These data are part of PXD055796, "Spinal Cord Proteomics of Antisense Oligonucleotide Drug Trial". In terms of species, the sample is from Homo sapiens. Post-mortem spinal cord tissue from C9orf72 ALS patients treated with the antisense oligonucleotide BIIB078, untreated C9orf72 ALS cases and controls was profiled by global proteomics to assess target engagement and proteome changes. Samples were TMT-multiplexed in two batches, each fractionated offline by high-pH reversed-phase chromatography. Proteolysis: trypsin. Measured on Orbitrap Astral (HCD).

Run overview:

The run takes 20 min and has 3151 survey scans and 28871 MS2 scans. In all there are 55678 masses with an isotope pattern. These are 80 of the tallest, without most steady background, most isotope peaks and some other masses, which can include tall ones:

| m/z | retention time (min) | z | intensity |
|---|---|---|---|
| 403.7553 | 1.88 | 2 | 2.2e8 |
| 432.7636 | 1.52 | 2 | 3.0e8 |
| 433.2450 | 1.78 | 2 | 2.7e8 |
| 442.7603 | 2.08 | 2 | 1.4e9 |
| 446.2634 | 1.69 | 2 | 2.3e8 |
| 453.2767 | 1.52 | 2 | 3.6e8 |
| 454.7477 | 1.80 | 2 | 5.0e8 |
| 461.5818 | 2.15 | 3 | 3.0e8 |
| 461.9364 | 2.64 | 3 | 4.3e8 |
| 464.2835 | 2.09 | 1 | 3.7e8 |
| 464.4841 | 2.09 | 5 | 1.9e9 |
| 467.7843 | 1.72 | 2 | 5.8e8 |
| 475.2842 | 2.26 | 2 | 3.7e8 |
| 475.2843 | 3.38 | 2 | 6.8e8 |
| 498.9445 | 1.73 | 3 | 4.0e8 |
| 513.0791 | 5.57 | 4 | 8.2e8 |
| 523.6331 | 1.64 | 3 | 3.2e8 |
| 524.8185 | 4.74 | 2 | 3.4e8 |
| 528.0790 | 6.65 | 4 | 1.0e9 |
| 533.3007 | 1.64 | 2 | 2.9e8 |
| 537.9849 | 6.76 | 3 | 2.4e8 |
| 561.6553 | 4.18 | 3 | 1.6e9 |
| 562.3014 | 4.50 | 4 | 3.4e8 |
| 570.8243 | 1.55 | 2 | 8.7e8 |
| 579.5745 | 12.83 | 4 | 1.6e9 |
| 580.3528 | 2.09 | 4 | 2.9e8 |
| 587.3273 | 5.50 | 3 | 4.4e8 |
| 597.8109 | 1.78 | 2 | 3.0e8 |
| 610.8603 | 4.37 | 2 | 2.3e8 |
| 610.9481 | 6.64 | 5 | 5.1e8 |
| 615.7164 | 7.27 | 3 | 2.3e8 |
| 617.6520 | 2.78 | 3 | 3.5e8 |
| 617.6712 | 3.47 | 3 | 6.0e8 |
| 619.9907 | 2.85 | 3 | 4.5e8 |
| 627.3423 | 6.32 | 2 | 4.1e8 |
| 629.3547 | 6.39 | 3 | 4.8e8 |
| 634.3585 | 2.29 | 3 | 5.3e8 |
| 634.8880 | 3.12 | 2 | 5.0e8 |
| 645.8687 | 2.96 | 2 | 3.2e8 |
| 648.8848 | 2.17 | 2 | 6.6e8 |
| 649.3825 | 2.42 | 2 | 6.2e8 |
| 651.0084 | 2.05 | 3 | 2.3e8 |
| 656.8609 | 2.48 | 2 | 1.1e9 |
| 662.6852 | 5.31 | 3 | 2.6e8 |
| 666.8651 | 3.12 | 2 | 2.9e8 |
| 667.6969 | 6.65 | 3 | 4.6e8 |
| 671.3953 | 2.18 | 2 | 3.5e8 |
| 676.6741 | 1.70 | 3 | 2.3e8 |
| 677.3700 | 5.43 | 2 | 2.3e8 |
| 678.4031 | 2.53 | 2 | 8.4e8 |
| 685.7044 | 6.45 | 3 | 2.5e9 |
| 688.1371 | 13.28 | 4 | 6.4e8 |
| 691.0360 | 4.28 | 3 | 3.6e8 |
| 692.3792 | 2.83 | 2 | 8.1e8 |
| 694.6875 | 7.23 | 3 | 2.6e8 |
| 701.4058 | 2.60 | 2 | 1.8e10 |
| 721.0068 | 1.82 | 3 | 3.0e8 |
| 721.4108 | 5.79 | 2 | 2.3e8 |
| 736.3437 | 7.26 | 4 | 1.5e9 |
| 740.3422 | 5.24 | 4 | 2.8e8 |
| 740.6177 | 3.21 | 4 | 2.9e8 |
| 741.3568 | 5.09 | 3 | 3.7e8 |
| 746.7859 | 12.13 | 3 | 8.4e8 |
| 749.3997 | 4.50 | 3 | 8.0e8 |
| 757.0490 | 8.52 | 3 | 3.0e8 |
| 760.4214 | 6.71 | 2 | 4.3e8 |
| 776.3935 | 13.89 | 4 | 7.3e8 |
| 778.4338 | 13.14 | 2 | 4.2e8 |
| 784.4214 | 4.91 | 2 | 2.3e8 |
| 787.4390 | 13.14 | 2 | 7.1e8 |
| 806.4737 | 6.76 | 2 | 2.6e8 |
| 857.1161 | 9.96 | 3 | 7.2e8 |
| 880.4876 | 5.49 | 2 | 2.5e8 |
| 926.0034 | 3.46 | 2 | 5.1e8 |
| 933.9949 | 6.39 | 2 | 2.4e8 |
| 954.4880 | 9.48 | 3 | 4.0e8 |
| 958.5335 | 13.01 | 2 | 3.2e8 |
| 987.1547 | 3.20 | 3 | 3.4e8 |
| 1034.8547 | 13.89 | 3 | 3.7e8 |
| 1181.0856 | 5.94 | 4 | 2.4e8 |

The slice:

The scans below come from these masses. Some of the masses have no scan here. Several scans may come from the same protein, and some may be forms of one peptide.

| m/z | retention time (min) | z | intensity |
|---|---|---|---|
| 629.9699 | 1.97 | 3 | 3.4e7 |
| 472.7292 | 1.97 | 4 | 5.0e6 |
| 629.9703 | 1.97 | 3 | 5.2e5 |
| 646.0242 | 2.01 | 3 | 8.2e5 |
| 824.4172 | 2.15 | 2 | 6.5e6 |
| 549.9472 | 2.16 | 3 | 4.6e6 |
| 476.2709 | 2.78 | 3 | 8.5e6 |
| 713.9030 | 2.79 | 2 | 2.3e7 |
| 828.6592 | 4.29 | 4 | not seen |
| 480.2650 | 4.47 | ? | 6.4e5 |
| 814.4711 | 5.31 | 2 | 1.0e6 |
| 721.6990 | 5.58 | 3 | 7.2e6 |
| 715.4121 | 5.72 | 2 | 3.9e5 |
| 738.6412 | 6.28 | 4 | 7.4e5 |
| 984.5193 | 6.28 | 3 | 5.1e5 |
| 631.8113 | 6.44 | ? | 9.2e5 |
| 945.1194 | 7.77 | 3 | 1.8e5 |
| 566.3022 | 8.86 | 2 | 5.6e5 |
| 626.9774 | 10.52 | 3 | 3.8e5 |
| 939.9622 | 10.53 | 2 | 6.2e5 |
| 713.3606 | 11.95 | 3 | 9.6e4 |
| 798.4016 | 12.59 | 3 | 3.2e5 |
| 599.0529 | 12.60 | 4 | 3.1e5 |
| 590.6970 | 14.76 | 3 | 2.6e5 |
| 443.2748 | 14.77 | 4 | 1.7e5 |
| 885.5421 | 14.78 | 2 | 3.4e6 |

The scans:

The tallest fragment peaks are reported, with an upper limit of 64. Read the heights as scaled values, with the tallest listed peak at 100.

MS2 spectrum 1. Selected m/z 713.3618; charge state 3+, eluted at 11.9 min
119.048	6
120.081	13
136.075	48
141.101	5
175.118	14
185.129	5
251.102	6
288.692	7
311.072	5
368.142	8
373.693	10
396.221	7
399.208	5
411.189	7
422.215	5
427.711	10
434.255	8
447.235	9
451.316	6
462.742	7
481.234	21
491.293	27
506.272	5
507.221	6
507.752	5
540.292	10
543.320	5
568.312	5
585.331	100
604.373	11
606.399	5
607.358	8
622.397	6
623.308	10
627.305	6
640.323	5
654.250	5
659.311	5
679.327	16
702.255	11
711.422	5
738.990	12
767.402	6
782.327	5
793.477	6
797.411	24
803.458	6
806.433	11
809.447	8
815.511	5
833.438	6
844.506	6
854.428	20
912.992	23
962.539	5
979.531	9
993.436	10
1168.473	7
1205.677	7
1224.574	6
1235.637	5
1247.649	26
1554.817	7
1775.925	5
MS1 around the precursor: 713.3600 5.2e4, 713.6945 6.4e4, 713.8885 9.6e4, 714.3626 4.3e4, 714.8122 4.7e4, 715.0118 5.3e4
Assignments: 175.118 y1, 585.331 y5, 797.411 y7, 399.208 y7++, 491.293 b1, 604.373 b2, 806.433 b4, 568.312 y5-NH3, 1224.574 b8-H2O, 136.075 immonium Y
Best hit: [+304.2071]-WISDYADSVPDPEALR
Match probability: 0.90
Other possibilities: none
From: Ribosomal RNA-processing protein 7 homolog A (RRP7A, Q9Y3A4)

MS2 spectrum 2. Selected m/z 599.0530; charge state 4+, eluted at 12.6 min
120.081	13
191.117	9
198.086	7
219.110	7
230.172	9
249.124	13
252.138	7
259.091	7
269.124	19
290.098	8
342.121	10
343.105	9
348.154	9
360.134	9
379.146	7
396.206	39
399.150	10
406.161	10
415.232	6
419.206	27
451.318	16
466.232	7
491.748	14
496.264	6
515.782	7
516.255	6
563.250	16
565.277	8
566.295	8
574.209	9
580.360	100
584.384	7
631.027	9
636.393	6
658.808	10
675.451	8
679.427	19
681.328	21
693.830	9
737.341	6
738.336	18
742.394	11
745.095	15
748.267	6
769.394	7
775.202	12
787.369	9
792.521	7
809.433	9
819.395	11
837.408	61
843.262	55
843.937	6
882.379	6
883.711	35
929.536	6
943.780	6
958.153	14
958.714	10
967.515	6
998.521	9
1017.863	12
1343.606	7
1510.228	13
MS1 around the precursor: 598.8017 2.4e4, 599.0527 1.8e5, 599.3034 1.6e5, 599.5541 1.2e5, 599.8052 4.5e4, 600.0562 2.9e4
Assignments: 451.318 y1, 580.360 y2, 679.427 y3, 792.521 y4, 566.295 b2, 681.328 b3, 738.336 b4, 837.408 b5, 1343.606 b9, 819.395 b5-H2O, 348.154 int. AFE, 360.134 int. QC[+57.0215]A, 379.146 int. C[+57.0215]AF, 406.161 int. FEE, 120.081 immonium F
Best hit: [+304.2071]-TC[+57.0215]DGVQC[+57.0215]AFEELVEK[+304.2071]
Match probability: 0.99
Other possibilities: none
From: Ras-related protein Rab-18 (RAB18, Q9NP72)

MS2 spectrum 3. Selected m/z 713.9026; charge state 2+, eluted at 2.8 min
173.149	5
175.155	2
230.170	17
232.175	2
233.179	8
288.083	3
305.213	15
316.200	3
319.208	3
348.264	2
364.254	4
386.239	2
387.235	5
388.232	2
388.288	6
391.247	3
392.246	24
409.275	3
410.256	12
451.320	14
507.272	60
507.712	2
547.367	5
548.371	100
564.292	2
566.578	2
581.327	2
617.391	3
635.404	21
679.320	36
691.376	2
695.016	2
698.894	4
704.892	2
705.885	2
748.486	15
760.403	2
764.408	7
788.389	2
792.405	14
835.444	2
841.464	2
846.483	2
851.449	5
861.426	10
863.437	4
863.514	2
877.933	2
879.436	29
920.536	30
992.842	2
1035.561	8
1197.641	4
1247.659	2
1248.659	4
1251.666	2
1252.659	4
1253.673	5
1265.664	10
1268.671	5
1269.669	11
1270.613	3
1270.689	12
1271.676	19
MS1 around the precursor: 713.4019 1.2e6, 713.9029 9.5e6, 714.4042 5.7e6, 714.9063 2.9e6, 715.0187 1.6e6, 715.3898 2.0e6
Assignments: 451.320 y1, 548.371 y2, 635.404 y3, 748.486 y4, 863.514 y5, 920.536 y6, 1035.561 y7, 392.246 b1, 507.272 b2, 564.292 b3, 679.320 b4, 792.405 b5, 879.436 b6, 617.391 y3-H2O, 846.483 y5-NH3, 861.426 b6-H2O, 364.254 a1, 764.408 a5, 704.892 p-H2O++, 288.083 int. N[+0.9840]GD, 305.213 tag ion
Best hit: [+304.2071]-SN[+0.9840]GDLSPK[+304.2071]
Match probability: 0.99
Other possibilities: none
From: MARCKS-related protein (MARCKSL1, P49006)

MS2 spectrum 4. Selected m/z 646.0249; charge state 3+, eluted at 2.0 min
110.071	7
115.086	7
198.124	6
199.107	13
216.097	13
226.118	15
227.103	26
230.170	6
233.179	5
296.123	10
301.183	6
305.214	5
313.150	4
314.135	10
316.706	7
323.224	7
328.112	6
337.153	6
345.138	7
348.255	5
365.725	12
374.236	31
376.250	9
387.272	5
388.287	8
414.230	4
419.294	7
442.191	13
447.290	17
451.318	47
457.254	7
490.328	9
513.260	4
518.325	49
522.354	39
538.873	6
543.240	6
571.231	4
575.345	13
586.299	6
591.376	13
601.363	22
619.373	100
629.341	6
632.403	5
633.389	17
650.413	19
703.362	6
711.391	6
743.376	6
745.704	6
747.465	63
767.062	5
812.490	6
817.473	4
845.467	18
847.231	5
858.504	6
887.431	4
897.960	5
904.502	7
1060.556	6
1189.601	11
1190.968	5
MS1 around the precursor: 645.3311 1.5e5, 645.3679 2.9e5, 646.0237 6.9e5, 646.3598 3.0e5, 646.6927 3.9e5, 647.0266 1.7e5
Assignments: 451.318 y1, 522.354 y2, 650.413 y3, 747.465 y4, 374.236 y4++, 376.250 b1, 447.290 b2, 518.325 b3, 619.373 b4, 845.467 b6, 1060.556 b8, 1189.601 b9, 632.403 y3-H2O, 633.389 y3-NH3, 365.725 y4-NH3++, 858.504 y5-H2O, 601.363 b4-H2O, 348.255 a1, 419.294 a2, 490.328 a3, 591.376 a4, 817.473 a6, 198.124 int. PQ-CO, 199.107 int. TP, 216.097 int. SQ, 226.118 int. PQ, 227.103 int. PE, 296.123 int. PES-H2O, 314.135 int. PES, 345.138 int. ESQ, 442.191 int. PESQ, 571.231 int. PESQE, 305.214 tag ion
Best hit: [+304.2071]-AAATPESQEPQAK[+304.2071]
Match probability: 0.99
Other possibilities: none
From: MARCKS-related protein (MARCKSL1, P49006)

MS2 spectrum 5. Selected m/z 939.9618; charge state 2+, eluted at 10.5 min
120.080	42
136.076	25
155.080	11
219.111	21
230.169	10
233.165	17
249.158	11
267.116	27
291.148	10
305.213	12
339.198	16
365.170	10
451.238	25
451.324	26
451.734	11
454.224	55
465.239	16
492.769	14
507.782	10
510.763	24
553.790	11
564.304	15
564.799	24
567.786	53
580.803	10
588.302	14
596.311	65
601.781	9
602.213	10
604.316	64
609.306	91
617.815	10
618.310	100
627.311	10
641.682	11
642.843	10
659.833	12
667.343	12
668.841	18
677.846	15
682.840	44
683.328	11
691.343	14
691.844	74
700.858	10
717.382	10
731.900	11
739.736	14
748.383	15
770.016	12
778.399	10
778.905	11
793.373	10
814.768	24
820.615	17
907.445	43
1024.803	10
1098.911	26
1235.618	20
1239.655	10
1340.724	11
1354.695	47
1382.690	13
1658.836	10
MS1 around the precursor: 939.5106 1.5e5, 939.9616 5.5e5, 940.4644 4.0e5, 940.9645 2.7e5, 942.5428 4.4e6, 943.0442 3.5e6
Assignments: 907.445 b5, 510.763 b6++, 567.786 b7++, 1235.618 b8, 618.310 b8++, 1382.690 b9, 691.844 b9++, 748.383 b10++, 1658.836 b11, 609.306 b8-H2O++, 682.840 b9-H2O++, 683.328 b9-NH3++, 120.080 immonium F, 136.076 immonium Y, 305.213 tag ion
Best hit: [+304.2071]-RDESDINTFIYMA
Match probability: 0.98
Other possibilities: none
From: Cullin-5 (CUL5, Q93034)

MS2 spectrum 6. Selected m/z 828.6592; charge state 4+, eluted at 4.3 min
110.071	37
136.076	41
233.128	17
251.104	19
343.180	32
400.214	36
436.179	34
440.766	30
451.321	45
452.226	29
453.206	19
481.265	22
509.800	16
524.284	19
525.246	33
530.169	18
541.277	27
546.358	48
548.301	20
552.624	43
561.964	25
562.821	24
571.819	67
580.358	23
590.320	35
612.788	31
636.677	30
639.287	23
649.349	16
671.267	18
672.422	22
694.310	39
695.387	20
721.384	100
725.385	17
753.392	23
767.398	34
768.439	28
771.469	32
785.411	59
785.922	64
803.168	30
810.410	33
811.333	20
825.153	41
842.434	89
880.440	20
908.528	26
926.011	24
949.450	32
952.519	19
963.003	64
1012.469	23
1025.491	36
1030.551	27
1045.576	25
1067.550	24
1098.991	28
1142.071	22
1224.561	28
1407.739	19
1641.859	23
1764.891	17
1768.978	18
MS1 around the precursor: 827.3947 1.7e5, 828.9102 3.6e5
Assignments: 451.321 y1, 580.358 y2, 695.387 y3, 810.410 y4, 1012.469 y6, 1224.561 y8, 612.788 y8++, 694.310 y9++, 546.358 b3, 771.469 b5, 908.528 b6, 1045.576 b7, 571.819 b8++, 721.384 b11++, 481.265 b11+++, 785.411 b12++, 842.434 b13++, 561.964 b13+++, 963.003 b15++, 767.398 b18+++, 562.821 b8-H2O++, 1142.071 b18-NH3++, 525.246 int. PPMAQ, 530.169 int. PDDSD, 639.287 int. PPMAQN, 110.071 immonium H, 136.076 immonium Y
Best hit: [+304.2071]-AGIPQHHPPMAQNLQYPDDSDDEK[+304.2071]
Match probability: 0.99
Other possibilities: none
From: Nectin-1 (NECTIN1, Q15223)

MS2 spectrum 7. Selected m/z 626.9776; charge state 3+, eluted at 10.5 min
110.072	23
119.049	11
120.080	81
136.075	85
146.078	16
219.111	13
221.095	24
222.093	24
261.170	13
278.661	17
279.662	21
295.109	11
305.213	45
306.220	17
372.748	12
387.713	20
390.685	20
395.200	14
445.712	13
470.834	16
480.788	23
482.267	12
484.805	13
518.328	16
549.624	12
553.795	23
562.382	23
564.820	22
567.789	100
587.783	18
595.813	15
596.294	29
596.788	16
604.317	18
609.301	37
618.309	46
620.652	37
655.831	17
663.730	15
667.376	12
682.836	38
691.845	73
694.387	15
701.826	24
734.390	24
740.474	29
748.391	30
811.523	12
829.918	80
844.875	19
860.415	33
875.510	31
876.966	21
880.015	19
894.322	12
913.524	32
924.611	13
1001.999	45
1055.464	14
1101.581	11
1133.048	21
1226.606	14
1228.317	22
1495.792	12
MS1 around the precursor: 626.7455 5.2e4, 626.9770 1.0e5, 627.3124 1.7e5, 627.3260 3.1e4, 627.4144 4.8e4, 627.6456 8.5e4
Same neutral mass as scan 5, at another charge and at about the same time. Shared peaks include scan 5's b7++, b8++, b9++ and b10++.
Assignments: 221.095 y2, 567.789 b7++, 618.309 b8++, 691.845 b9++, 748.391 b10++, 829.918 b11++, 387.713 b4-H2O++, 445.712 b5-NH3++, 609.301 b8-H2O++, 682.836 b9-H2O++, 120.080 immonium F, 136.075 immonium Y, 305.213 tag ion
Best hit: [+304.2071]-RDESDINTFIYMA
Match probability: 0.90
Other possibilities: none
From: Cullin-5 (CUL5, Q93034)

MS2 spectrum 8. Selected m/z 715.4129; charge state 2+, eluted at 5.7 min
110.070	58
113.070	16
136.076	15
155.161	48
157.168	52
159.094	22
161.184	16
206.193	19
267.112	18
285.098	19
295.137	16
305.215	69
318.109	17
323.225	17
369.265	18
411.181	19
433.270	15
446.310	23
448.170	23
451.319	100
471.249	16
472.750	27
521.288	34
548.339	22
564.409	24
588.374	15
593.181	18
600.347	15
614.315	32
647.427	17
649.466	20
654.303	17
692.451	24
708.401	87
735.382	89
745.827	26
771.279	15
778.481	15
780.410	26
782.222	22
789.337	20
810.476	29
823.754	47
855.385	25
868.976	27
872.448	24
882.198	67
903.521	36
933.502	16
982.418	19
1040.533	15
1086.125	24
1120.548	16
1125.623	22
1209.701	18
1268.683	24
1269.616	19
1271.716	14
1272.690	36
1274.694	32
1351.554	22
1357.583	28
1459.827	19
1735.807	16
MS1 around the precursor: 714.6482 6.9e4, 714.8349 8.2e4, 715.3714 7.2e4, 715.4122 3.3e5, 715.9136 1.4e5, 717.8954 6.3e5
Assignments: 451.319 y1, 564.409 y2, 810.476 y4, 521.288 b2, 735.382 b4, 305.215 tag ion
Best hit: [+304.2071]-SEVDMLK[+304.2071]
Match probability: 0.95
Other possibilities: none
From: Annexin A2 (ANXA2, P07355) (or a close relative)

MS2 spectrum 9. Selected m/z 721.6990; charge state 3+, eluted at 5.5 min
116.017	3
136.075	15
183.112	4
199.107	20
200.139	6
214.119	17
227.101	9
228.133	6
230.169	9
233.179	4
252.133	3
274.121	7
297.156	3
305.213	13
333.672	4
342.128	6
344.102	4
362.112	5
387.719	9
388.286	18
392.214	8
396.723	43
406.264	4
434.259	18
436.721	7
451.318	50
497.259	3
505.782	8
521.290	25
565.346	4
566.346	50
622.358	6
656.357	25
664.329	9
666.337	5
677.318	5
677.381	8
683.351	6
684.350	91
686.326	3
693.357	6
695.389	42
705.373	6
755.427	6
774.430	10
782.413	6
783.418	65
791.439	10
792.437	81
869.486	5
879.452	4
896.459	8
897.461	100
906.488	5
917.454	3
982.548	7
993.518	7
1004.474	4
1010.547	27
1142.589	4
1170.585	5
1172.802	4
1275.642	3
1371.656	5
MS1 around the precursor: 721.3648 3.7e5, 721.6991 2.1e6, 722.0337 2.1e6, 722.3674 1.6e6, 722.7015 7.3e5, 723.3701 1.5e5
Assignments: 451.318 y1, 566.346 y2, 695.389 y3, 792.437 y4, 396.723 y4++, 906.488 y5, 993.518 y6, 497.259 y6++, 434.259 b1, 521.290 b2, 684.350 b3, 783.418 b4, 897.461 b5, 1010.547 b6, 1170.585 b7, 1371.656 b9, 677.381 y3-H2O, 774.430 y4-H2O, 387.719 y4-H2O++, 666.337 b3-H2O, 879.452 b5-H2O, 406.264 a1, 656.357 a3, 755.427 a4, 982.548 a6, 1142.589 a7, 199.107 int. PE-CO, 200.139 int. NL-CO, 214.119 int. VN, 227.101 int. PE, 228.133 int. NL, 274.121 int. LC[+57.0215], 342.128 int. PED, 344.102 int. C[+57.0215]SN-H2O, 362.112 int. C[+57.0215]SN, 136.075 immonium Y, 305.213 tag ion
Best hit: [+304.2071]-ESYVNLC[+57.0215]SNPEDK[+304.2071]
Match probability: 0.99
Other possibilities: none
From: Cullin-5 (CUL5, Q93034)

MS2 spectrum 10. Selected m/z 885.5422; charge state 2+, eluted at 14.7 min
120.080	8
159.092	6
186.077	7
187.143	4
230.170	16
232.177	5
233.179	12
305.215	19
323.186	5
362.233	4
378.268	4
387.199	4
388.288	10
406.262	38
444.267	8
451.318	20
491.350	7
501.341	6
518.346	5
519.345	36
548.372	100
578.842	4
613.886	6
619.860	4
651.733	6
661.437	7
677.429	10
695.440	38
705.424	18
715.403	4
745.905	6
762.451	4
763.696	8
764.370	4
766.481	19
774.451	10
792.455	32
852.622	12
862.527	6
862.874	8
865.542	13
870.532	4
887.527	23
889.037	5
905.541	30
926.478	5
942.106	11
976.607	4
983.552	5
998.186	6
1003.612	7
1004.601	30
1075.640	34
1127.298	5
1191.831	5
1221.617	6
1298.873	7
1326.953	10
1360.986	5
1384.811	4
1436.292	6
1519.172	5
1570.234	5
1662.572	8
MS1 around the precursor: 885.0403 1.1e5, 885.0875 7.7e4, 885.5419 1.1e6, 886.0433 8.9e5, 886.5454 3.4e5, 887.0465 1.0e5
Assignments: 451.318 y1, 548.372 y2, 695.440 y3, 766.481 y4, 865.542 y5, 406.262 b1, 519.345 b2, 705.424 b3, 792.455 b4, 905.541 b5, 1004.601 b6, 1075.640 b7, 774.451 b4-H2O, 887.527 b5-H2O, 378.268 a1, 491.350 a2, 677.429 a3, 976.607 a6, 387.199 int. LWS, 120.080 immonium F, 159.092 immonium W, 305.215 tag ion
Best hit: [+304.2071]-TLWSLVAFPK[+304.2071]
Match probability: 0.99
Other possibilities: none
From: Cullin-5 (CUL5, Q93034)

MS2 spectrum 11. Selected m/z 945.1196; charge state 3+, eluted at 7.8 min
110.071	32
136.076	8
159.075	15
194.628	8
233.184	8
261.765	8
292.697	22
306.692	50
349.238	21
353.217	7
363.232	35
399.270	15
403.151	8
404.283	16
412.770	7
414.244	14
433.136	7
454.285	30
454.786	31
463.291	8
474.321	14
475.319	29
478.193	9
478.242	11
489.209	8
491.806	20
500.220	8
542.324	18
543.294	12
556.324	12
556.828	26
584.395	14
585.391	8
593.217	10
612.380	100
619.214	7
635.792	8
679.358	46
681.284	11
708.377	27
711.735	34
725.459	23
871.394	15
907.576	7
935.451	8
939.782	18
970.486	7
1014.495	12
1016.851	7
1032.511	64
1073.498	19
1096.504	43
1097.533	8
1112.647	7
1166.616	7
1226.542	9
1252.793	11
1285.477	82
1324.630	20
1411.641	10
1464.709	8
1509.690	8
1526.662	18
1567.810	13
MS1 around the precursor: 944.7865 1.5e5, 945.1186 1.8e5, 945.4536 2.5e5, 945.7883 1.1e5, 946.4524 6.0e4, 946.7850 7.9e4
Assignments: 478.242 y4, 871.394 y7, 1096.504 y10, 404.283 b1, 475.319 b2, 612.380 b3, 306.692 b3++, 725.459 b4, 363.232 b4++, 412.770 b5++, 463.291 b6++, 491.806 b7++, 556.324 b8++, 679.358 b10++, 414.244 y4-CH4SO, 935.451 y9-CH4SO, 1032.511 y10-CH4SO, 1411.641 y13-CH4SO, 1526.662 y14-CH4SO, 907.576 b6-H2O, 454.285 b6-H2O++, 159.075 int. TG, 433.136 int. GEMD, 110.071 immonium H, 136.076 immonium Y, 454.786 b6-H2O++ M+1, 556.828 b8++ M+1
Best hit: [+304.2071]-VAHIVTGEMDSYEPGAYTEGVM[+15.9949]R with an M+1 precursor
Match probability: 0.98
Other possibilities: none
From: Catenin alpha-3 (CTNNA3, Q9UI47)

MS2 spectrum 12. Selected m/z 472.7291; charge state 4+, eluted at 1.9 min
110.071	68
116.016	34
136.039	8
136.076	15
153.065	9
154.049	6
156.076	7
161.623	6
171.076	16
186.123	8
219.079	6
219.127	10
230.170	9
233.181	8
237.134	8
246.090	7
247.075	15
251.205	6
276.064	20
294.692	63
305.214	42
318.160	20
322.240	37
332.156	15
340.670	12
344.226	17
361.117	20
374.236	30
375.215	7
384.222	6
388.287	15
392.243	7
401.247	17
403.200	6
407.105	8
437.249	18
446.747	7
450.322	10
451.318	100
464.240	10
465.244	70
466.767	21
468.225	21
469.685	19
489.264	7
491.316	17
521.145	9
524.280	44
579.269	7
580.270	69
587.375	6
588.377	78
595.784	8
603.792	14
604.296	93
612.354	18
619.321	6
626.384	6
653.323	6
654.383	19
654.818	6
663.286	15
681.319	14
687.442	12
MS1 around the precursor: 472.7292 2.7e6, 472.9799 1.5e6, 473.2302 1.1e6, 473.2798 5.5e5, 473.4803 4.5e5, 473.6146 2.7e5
Assignments: 451.318 y1, 588.377 y2, 294.692 y2++, 687.442 y3, 344.226 y3++, 401.247 y4++, 466.767 y5++, 524.280 y6++, 604.296 y7++, 403.200 y7+++, 654.818 y8++, 465.244 b1, 580.270 b2, 681.319 b3, 595.784 y7-NH3++, 437.249 a1, 653.323 a3, 468.225 p-H2O++++, 219.079 int. DM-CO, 237.134 int. VH, 246.090 int. MN, 247.075 int. DM, 276.064 int. C[+57.0215]D, 361.117 int. DMN, 407.105 int. C[+57.0215]DM, 521.145 int. C[+57.0215]DMN, 110.071 immonium H, 305.214 tag ion
Best hit: [+304.2071]-C[+57.0215]DTC[+57.0215]DMNVHK[+304.2071]
Match probability: 0.99
Other possibilities: none
From: Protein kinase C alpha type (PRKCA, P17252)

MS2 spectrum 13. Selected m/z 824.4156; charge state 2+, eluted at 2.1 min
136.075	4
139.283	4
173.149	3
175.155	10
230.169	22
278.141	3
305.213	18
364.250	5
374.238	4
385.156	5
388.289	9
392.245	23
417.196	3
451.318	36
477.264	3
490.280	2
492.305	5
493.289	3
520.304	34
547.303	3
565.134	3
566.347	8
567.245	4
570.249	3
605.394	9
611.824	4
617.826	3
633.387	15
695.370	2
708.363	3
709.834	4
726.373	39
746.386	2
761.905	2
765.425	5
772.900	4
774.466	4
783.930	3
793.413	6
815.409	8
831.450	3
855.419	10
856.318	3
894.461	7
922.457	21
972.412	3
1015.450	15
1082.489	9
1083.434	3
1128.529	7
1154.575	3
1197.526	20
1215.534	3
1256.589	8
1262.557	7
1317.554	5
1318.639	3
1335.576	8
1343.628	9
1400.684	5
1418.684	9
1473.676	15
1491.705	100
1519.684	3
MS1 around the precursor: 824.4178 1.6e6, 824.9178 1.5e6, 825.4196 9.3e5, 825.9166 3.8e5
Assignments: 451.318 y1, 566.347 y2, 726.373 y3, 855.419 y4, 1015.450 y5, 1128.529 y6, 1256.589 y7, 392.245 b1, 520.304 b2, 633.387 b3, 793.413 b4, 922.457 b5, 1082.489 b6, 1197.526 b7, 708.363 y3-H2O, 364.250 a1, 492.305 a2, 605.394 a3, 765.425 a4, 894.461 a5, 815.409 p-H2O++, 565.134 int. C[+57.0215]EC[+57.0215]D, 305.213 tag ion
Best hit: [+304.2071]-SQLC[+57.0215]EC[+57.0215]DK[+304.2071]
Match probability: 0.99
Other possibilities: none
From: Phospholipase A2, membrane associated (PLA2G2A, P14555)

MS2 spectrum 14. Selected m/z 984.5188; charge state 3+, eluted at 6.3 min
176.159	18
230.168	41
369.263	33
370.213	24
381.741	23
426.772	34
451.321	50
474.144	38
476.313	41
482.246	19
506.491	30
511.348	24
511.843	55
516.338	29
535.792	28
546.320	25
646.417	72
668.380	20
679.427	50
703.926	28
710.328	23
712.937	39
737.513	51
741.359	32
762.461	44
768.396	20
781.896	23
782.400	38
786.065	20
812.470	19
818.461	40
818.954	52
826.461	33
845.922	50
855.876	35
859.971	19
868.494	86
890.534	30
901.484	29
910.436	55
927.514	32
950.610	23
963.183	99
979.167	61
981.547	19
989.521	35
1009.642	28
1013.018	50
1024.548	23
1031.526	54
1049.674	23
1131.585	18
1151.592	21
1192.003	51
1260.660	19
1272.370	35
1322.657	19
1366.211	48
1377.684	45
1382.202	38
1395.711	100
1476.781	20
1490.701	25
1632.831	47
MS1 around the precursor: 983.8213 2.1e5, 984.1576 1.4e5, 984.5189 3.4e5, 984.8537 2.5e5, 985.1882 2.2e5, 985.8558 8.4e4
Assignments: 451.321 y1, 679.427 y3, 826.461 y4, 927.514 y5, 737.513 b1, 369.263 b1++, 426.772 b2++, 476.313 b3++, 646.417 b6++, 703.926 b7++, 818.954 b9++, 868.494 b10++, 1013.018 b12++, 762.461 y4-CH4SO, 859.971 b10-NH3++, 963.183 p-CH4SO+++, 474.144 int. QDDD
Best hit: [+304.2071]-K[+304.2071]DVVIQDDDVEC[+57.0215]TM[+15.9949]VEK[+304.2071]
Match probability: 0.99
Other possibilities: none
From: Protein kinase C alpha type (PRKCA, P17252) (or a close relative)

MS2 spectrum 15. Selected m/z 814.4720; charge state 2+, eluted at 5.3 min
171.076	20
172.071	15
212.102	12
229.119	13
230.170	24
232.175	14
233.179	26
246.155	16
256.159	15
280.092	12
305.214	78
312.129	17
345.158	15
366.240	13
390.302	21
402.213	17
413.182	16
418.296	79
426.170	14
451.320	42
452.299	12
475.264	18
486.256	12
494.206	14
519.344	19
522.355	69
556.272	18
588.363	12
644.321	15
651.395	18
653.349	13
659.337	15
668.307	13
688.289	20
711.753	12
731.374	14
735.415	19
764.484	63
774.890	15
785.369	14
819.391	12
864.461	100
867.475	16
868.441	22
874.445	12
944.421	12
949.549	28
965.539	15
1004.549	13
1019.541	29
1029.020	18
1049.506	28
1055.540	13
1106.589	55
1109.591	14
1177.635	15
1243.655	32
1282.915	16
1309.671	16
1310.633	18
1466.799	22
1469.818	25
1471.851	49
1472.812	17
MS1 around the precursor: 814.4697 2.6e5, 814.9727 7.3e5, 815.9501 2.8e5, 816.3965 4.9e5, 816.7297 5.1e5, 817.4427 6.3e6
Assignments: 451.320 y1, 522.355 y2, 651.395 y3, 764.484 y4, 1109.591 y7, 418.296 b1, 519.344 b2, 735.415 b4, 864.461 b5, 1106.589 b7, 1177.635 b8, 1004.549 y6-H2O, 588.363 b3-H2O, 390.302 a1, 305.214 tag ion
Best hit: [+304.2071]-LTSEEIEAK[+304.2071]
Match probability: 0.99
Other possibilities: none
From: Cullin-5 (CUL5, Q93034)

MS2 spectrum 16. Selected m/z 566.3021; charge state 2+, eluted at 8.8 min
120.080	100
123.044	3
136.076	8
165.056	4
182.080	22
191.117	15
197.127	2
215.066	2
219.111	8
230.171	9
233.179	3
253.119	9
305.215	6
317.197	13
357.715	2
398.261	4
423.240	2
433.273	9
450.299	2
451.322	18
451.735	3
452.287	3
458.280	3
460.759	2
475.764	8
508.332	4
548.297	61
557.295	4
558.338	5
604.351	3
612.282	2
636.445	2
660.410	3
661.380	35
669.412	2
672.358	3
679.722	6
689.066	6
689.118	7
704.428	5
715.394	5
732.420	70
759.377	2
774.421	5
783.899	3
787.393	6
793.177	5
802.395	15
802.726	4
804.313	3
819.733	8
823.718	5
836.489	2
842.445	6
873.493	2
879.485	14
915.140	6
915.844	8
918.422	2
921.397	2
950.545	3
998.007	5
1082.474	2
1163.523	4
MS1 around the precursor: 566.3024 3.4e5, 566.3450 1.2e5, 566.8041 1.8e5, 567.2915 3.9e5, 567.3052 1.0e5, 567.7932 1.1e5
Assignments: 182.080 y1, 253.119 y2, 433.273 b1, 548.297 b2, 661.380 b3, 732.420 b4, 879.485 b5, 715.394 b4-NH3, 704.428 a4, 557.295 p-H2O++, 191.117 int. AF-CO, 219.111 int. AF, 120.080 immonium F, 136.076 immonium Y, 305.215 tag ion
Best hit: [+304.2071]-QDIAFAY
Match probability: 0.98
Other possibilities: none
From: Annexin A2 (ANXA2, P07355)

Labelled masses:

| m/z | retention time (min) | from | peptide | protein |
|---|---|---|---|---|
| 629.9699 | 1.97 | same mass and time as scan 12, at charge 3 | [+304.2071]-C[+57.0215]DTC[+57.0215]DMNVHK[+304.2071] | PRKCA |
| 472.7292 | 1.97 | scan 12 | [+304.2071]-C[+57.0215]DTC[+57.0215]DMNVHK[+304.2071] | PRKCA |
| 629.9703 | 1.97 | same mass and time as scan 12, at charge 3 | [+304.2071]-C[+57.0215]DTC[+57.0215]DMNVHK[+304.2071] | PRKCA |
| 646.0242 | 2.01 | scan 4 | [+304.2071]-AAATPESQEPQAK[+304.2071] | MARCKSL1 |
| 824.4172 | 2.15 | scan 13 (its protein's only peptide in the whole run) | [+304.2071]-SQLC[+57.0215]EC[+57.0215]DK[+304.2071] | PLA2G2A (rests on one peptide) |
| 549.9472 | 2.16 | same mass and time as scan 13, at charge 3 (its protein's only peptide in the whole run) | [+304.2071]-SQLC[+57.0215]EC[+57.0215]DK[+304.2071] | PLA2G2A (rests on one peptide) |
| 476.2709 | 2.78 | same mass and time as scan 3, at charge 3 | [+304.2071]-SN[+0.9840]GDLSPK[+304.2071] | MARCKSL1 |
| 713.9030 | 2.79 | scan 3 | [+304.2071]-SN[+0.9840]GDLSPK[+304.2071] | MARCKSL1 |
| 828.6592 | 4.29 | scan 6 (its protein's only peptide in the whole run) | [+304.2071]-AGIPQHHPPMAQNLQYPDDSDDEK[+304.2071] | NECTIN1 (rests on one peptide) |
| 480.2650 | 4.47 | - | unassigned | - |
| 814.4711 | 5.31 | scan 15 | [+304.2071]-LTSEEIEAK[+304.2071] | CUL5 |
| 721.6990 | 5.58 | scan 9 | [+304.2071]-ESYVNLC[+57.0215]SNPEDK[+304.2071] | CUL5 |
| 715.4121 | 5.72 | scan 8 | [+304.2071]-SEVDMLK[+304.2071] | ANXA2 (or a close relative) |
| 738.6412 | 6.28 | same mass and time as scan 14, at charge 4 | [+304.2071]-K[+304.2071]DVVIQDDDVEC[+57.0215]TM[+15.9949]VEK[+304.2071] | PRKCA (or a close relative) |
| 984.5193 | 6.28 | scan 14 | [+304.2071]-K[+304.2071]DVVIQDDDVEC[+57.0215]TM[+15.9949]VEK[+304.2071] | PRKCA (or a close relative) |
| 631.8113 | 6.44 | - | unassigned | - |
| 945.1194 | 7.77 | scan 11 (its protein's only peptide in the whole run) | [+304.2071]-VAHIVTGEMDSYEPGAYTEGVM[+15.9949]R with an M+1 precursor | CTNNA3 (rests on one peptide) |
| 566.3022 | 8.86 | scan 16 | [+304.2071]-QDIAFAY | ANXA2 |
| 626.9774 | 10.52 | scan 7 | [+304.2071]-RDESDINTFIYMA | CUL5 |
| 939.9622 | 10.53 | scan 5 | [+304.2071]-RDESDINTFIYMA | CUL5 |
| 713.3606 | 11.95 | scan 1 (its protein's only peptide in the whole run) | [+304.2071]-WISDYADSVPDPEALR | RRP7A (rests on one peptide) |
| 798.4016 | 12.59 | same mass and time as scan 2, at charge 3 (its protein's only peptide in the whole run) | [+304.2071]-TC[+57.0215]DGVQC[+57.0215]AFEELVEK[+304.2071] | RAB18 (rests on one peptide) |
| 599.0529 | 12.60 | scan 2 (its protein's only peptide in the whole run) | [+304.2071]-TC[+57.0215]DGVQC[+57.0215]AFEELVEK[+304.2071] | RAB18 (rests on one peptide) |
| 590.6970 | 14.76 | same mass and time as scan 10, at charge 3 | [+304.2071]-TLWSLVAFPK[+304.2071] | CUL5 |
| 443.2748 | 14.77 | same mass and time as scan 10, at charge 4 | [+304.2071]-TLWSLVAFPK[+304.2071] | CUL5 |
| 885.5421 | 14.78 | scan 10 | [+304.2071]-TLWSLVAFPK[+304.2071] | CUL5 |

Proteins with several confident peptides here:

- Scans 3 and 4: 2 peptides of MARCKS-related protein (MARCKSL1, P49006). These scans cover residues 36-43 and 145-157 of its 195 residues.
- Scans 5, 7, 9, 10 and 15: 4 peptides of Cullin-5 (CUL5, Q93034). These scans cover residues 182-194, 425-433, 633-642 and 768-780 of its 780 residues.
- Scans 8 and 16: 2 peptides of Annexin A2 (ANXA2, P07355). These scans cover residues 69-75 and 296-302 of its 339 residues. 1 of the peptides could also come from a close relative.
- Scans 12 and 14: 2 peptides of Protein kinase C alpha type (PRKCA, P17252). These scans cover residues 132-141 and 372-388 of its 672 residues. 1 of the peptides could also come from a close relative.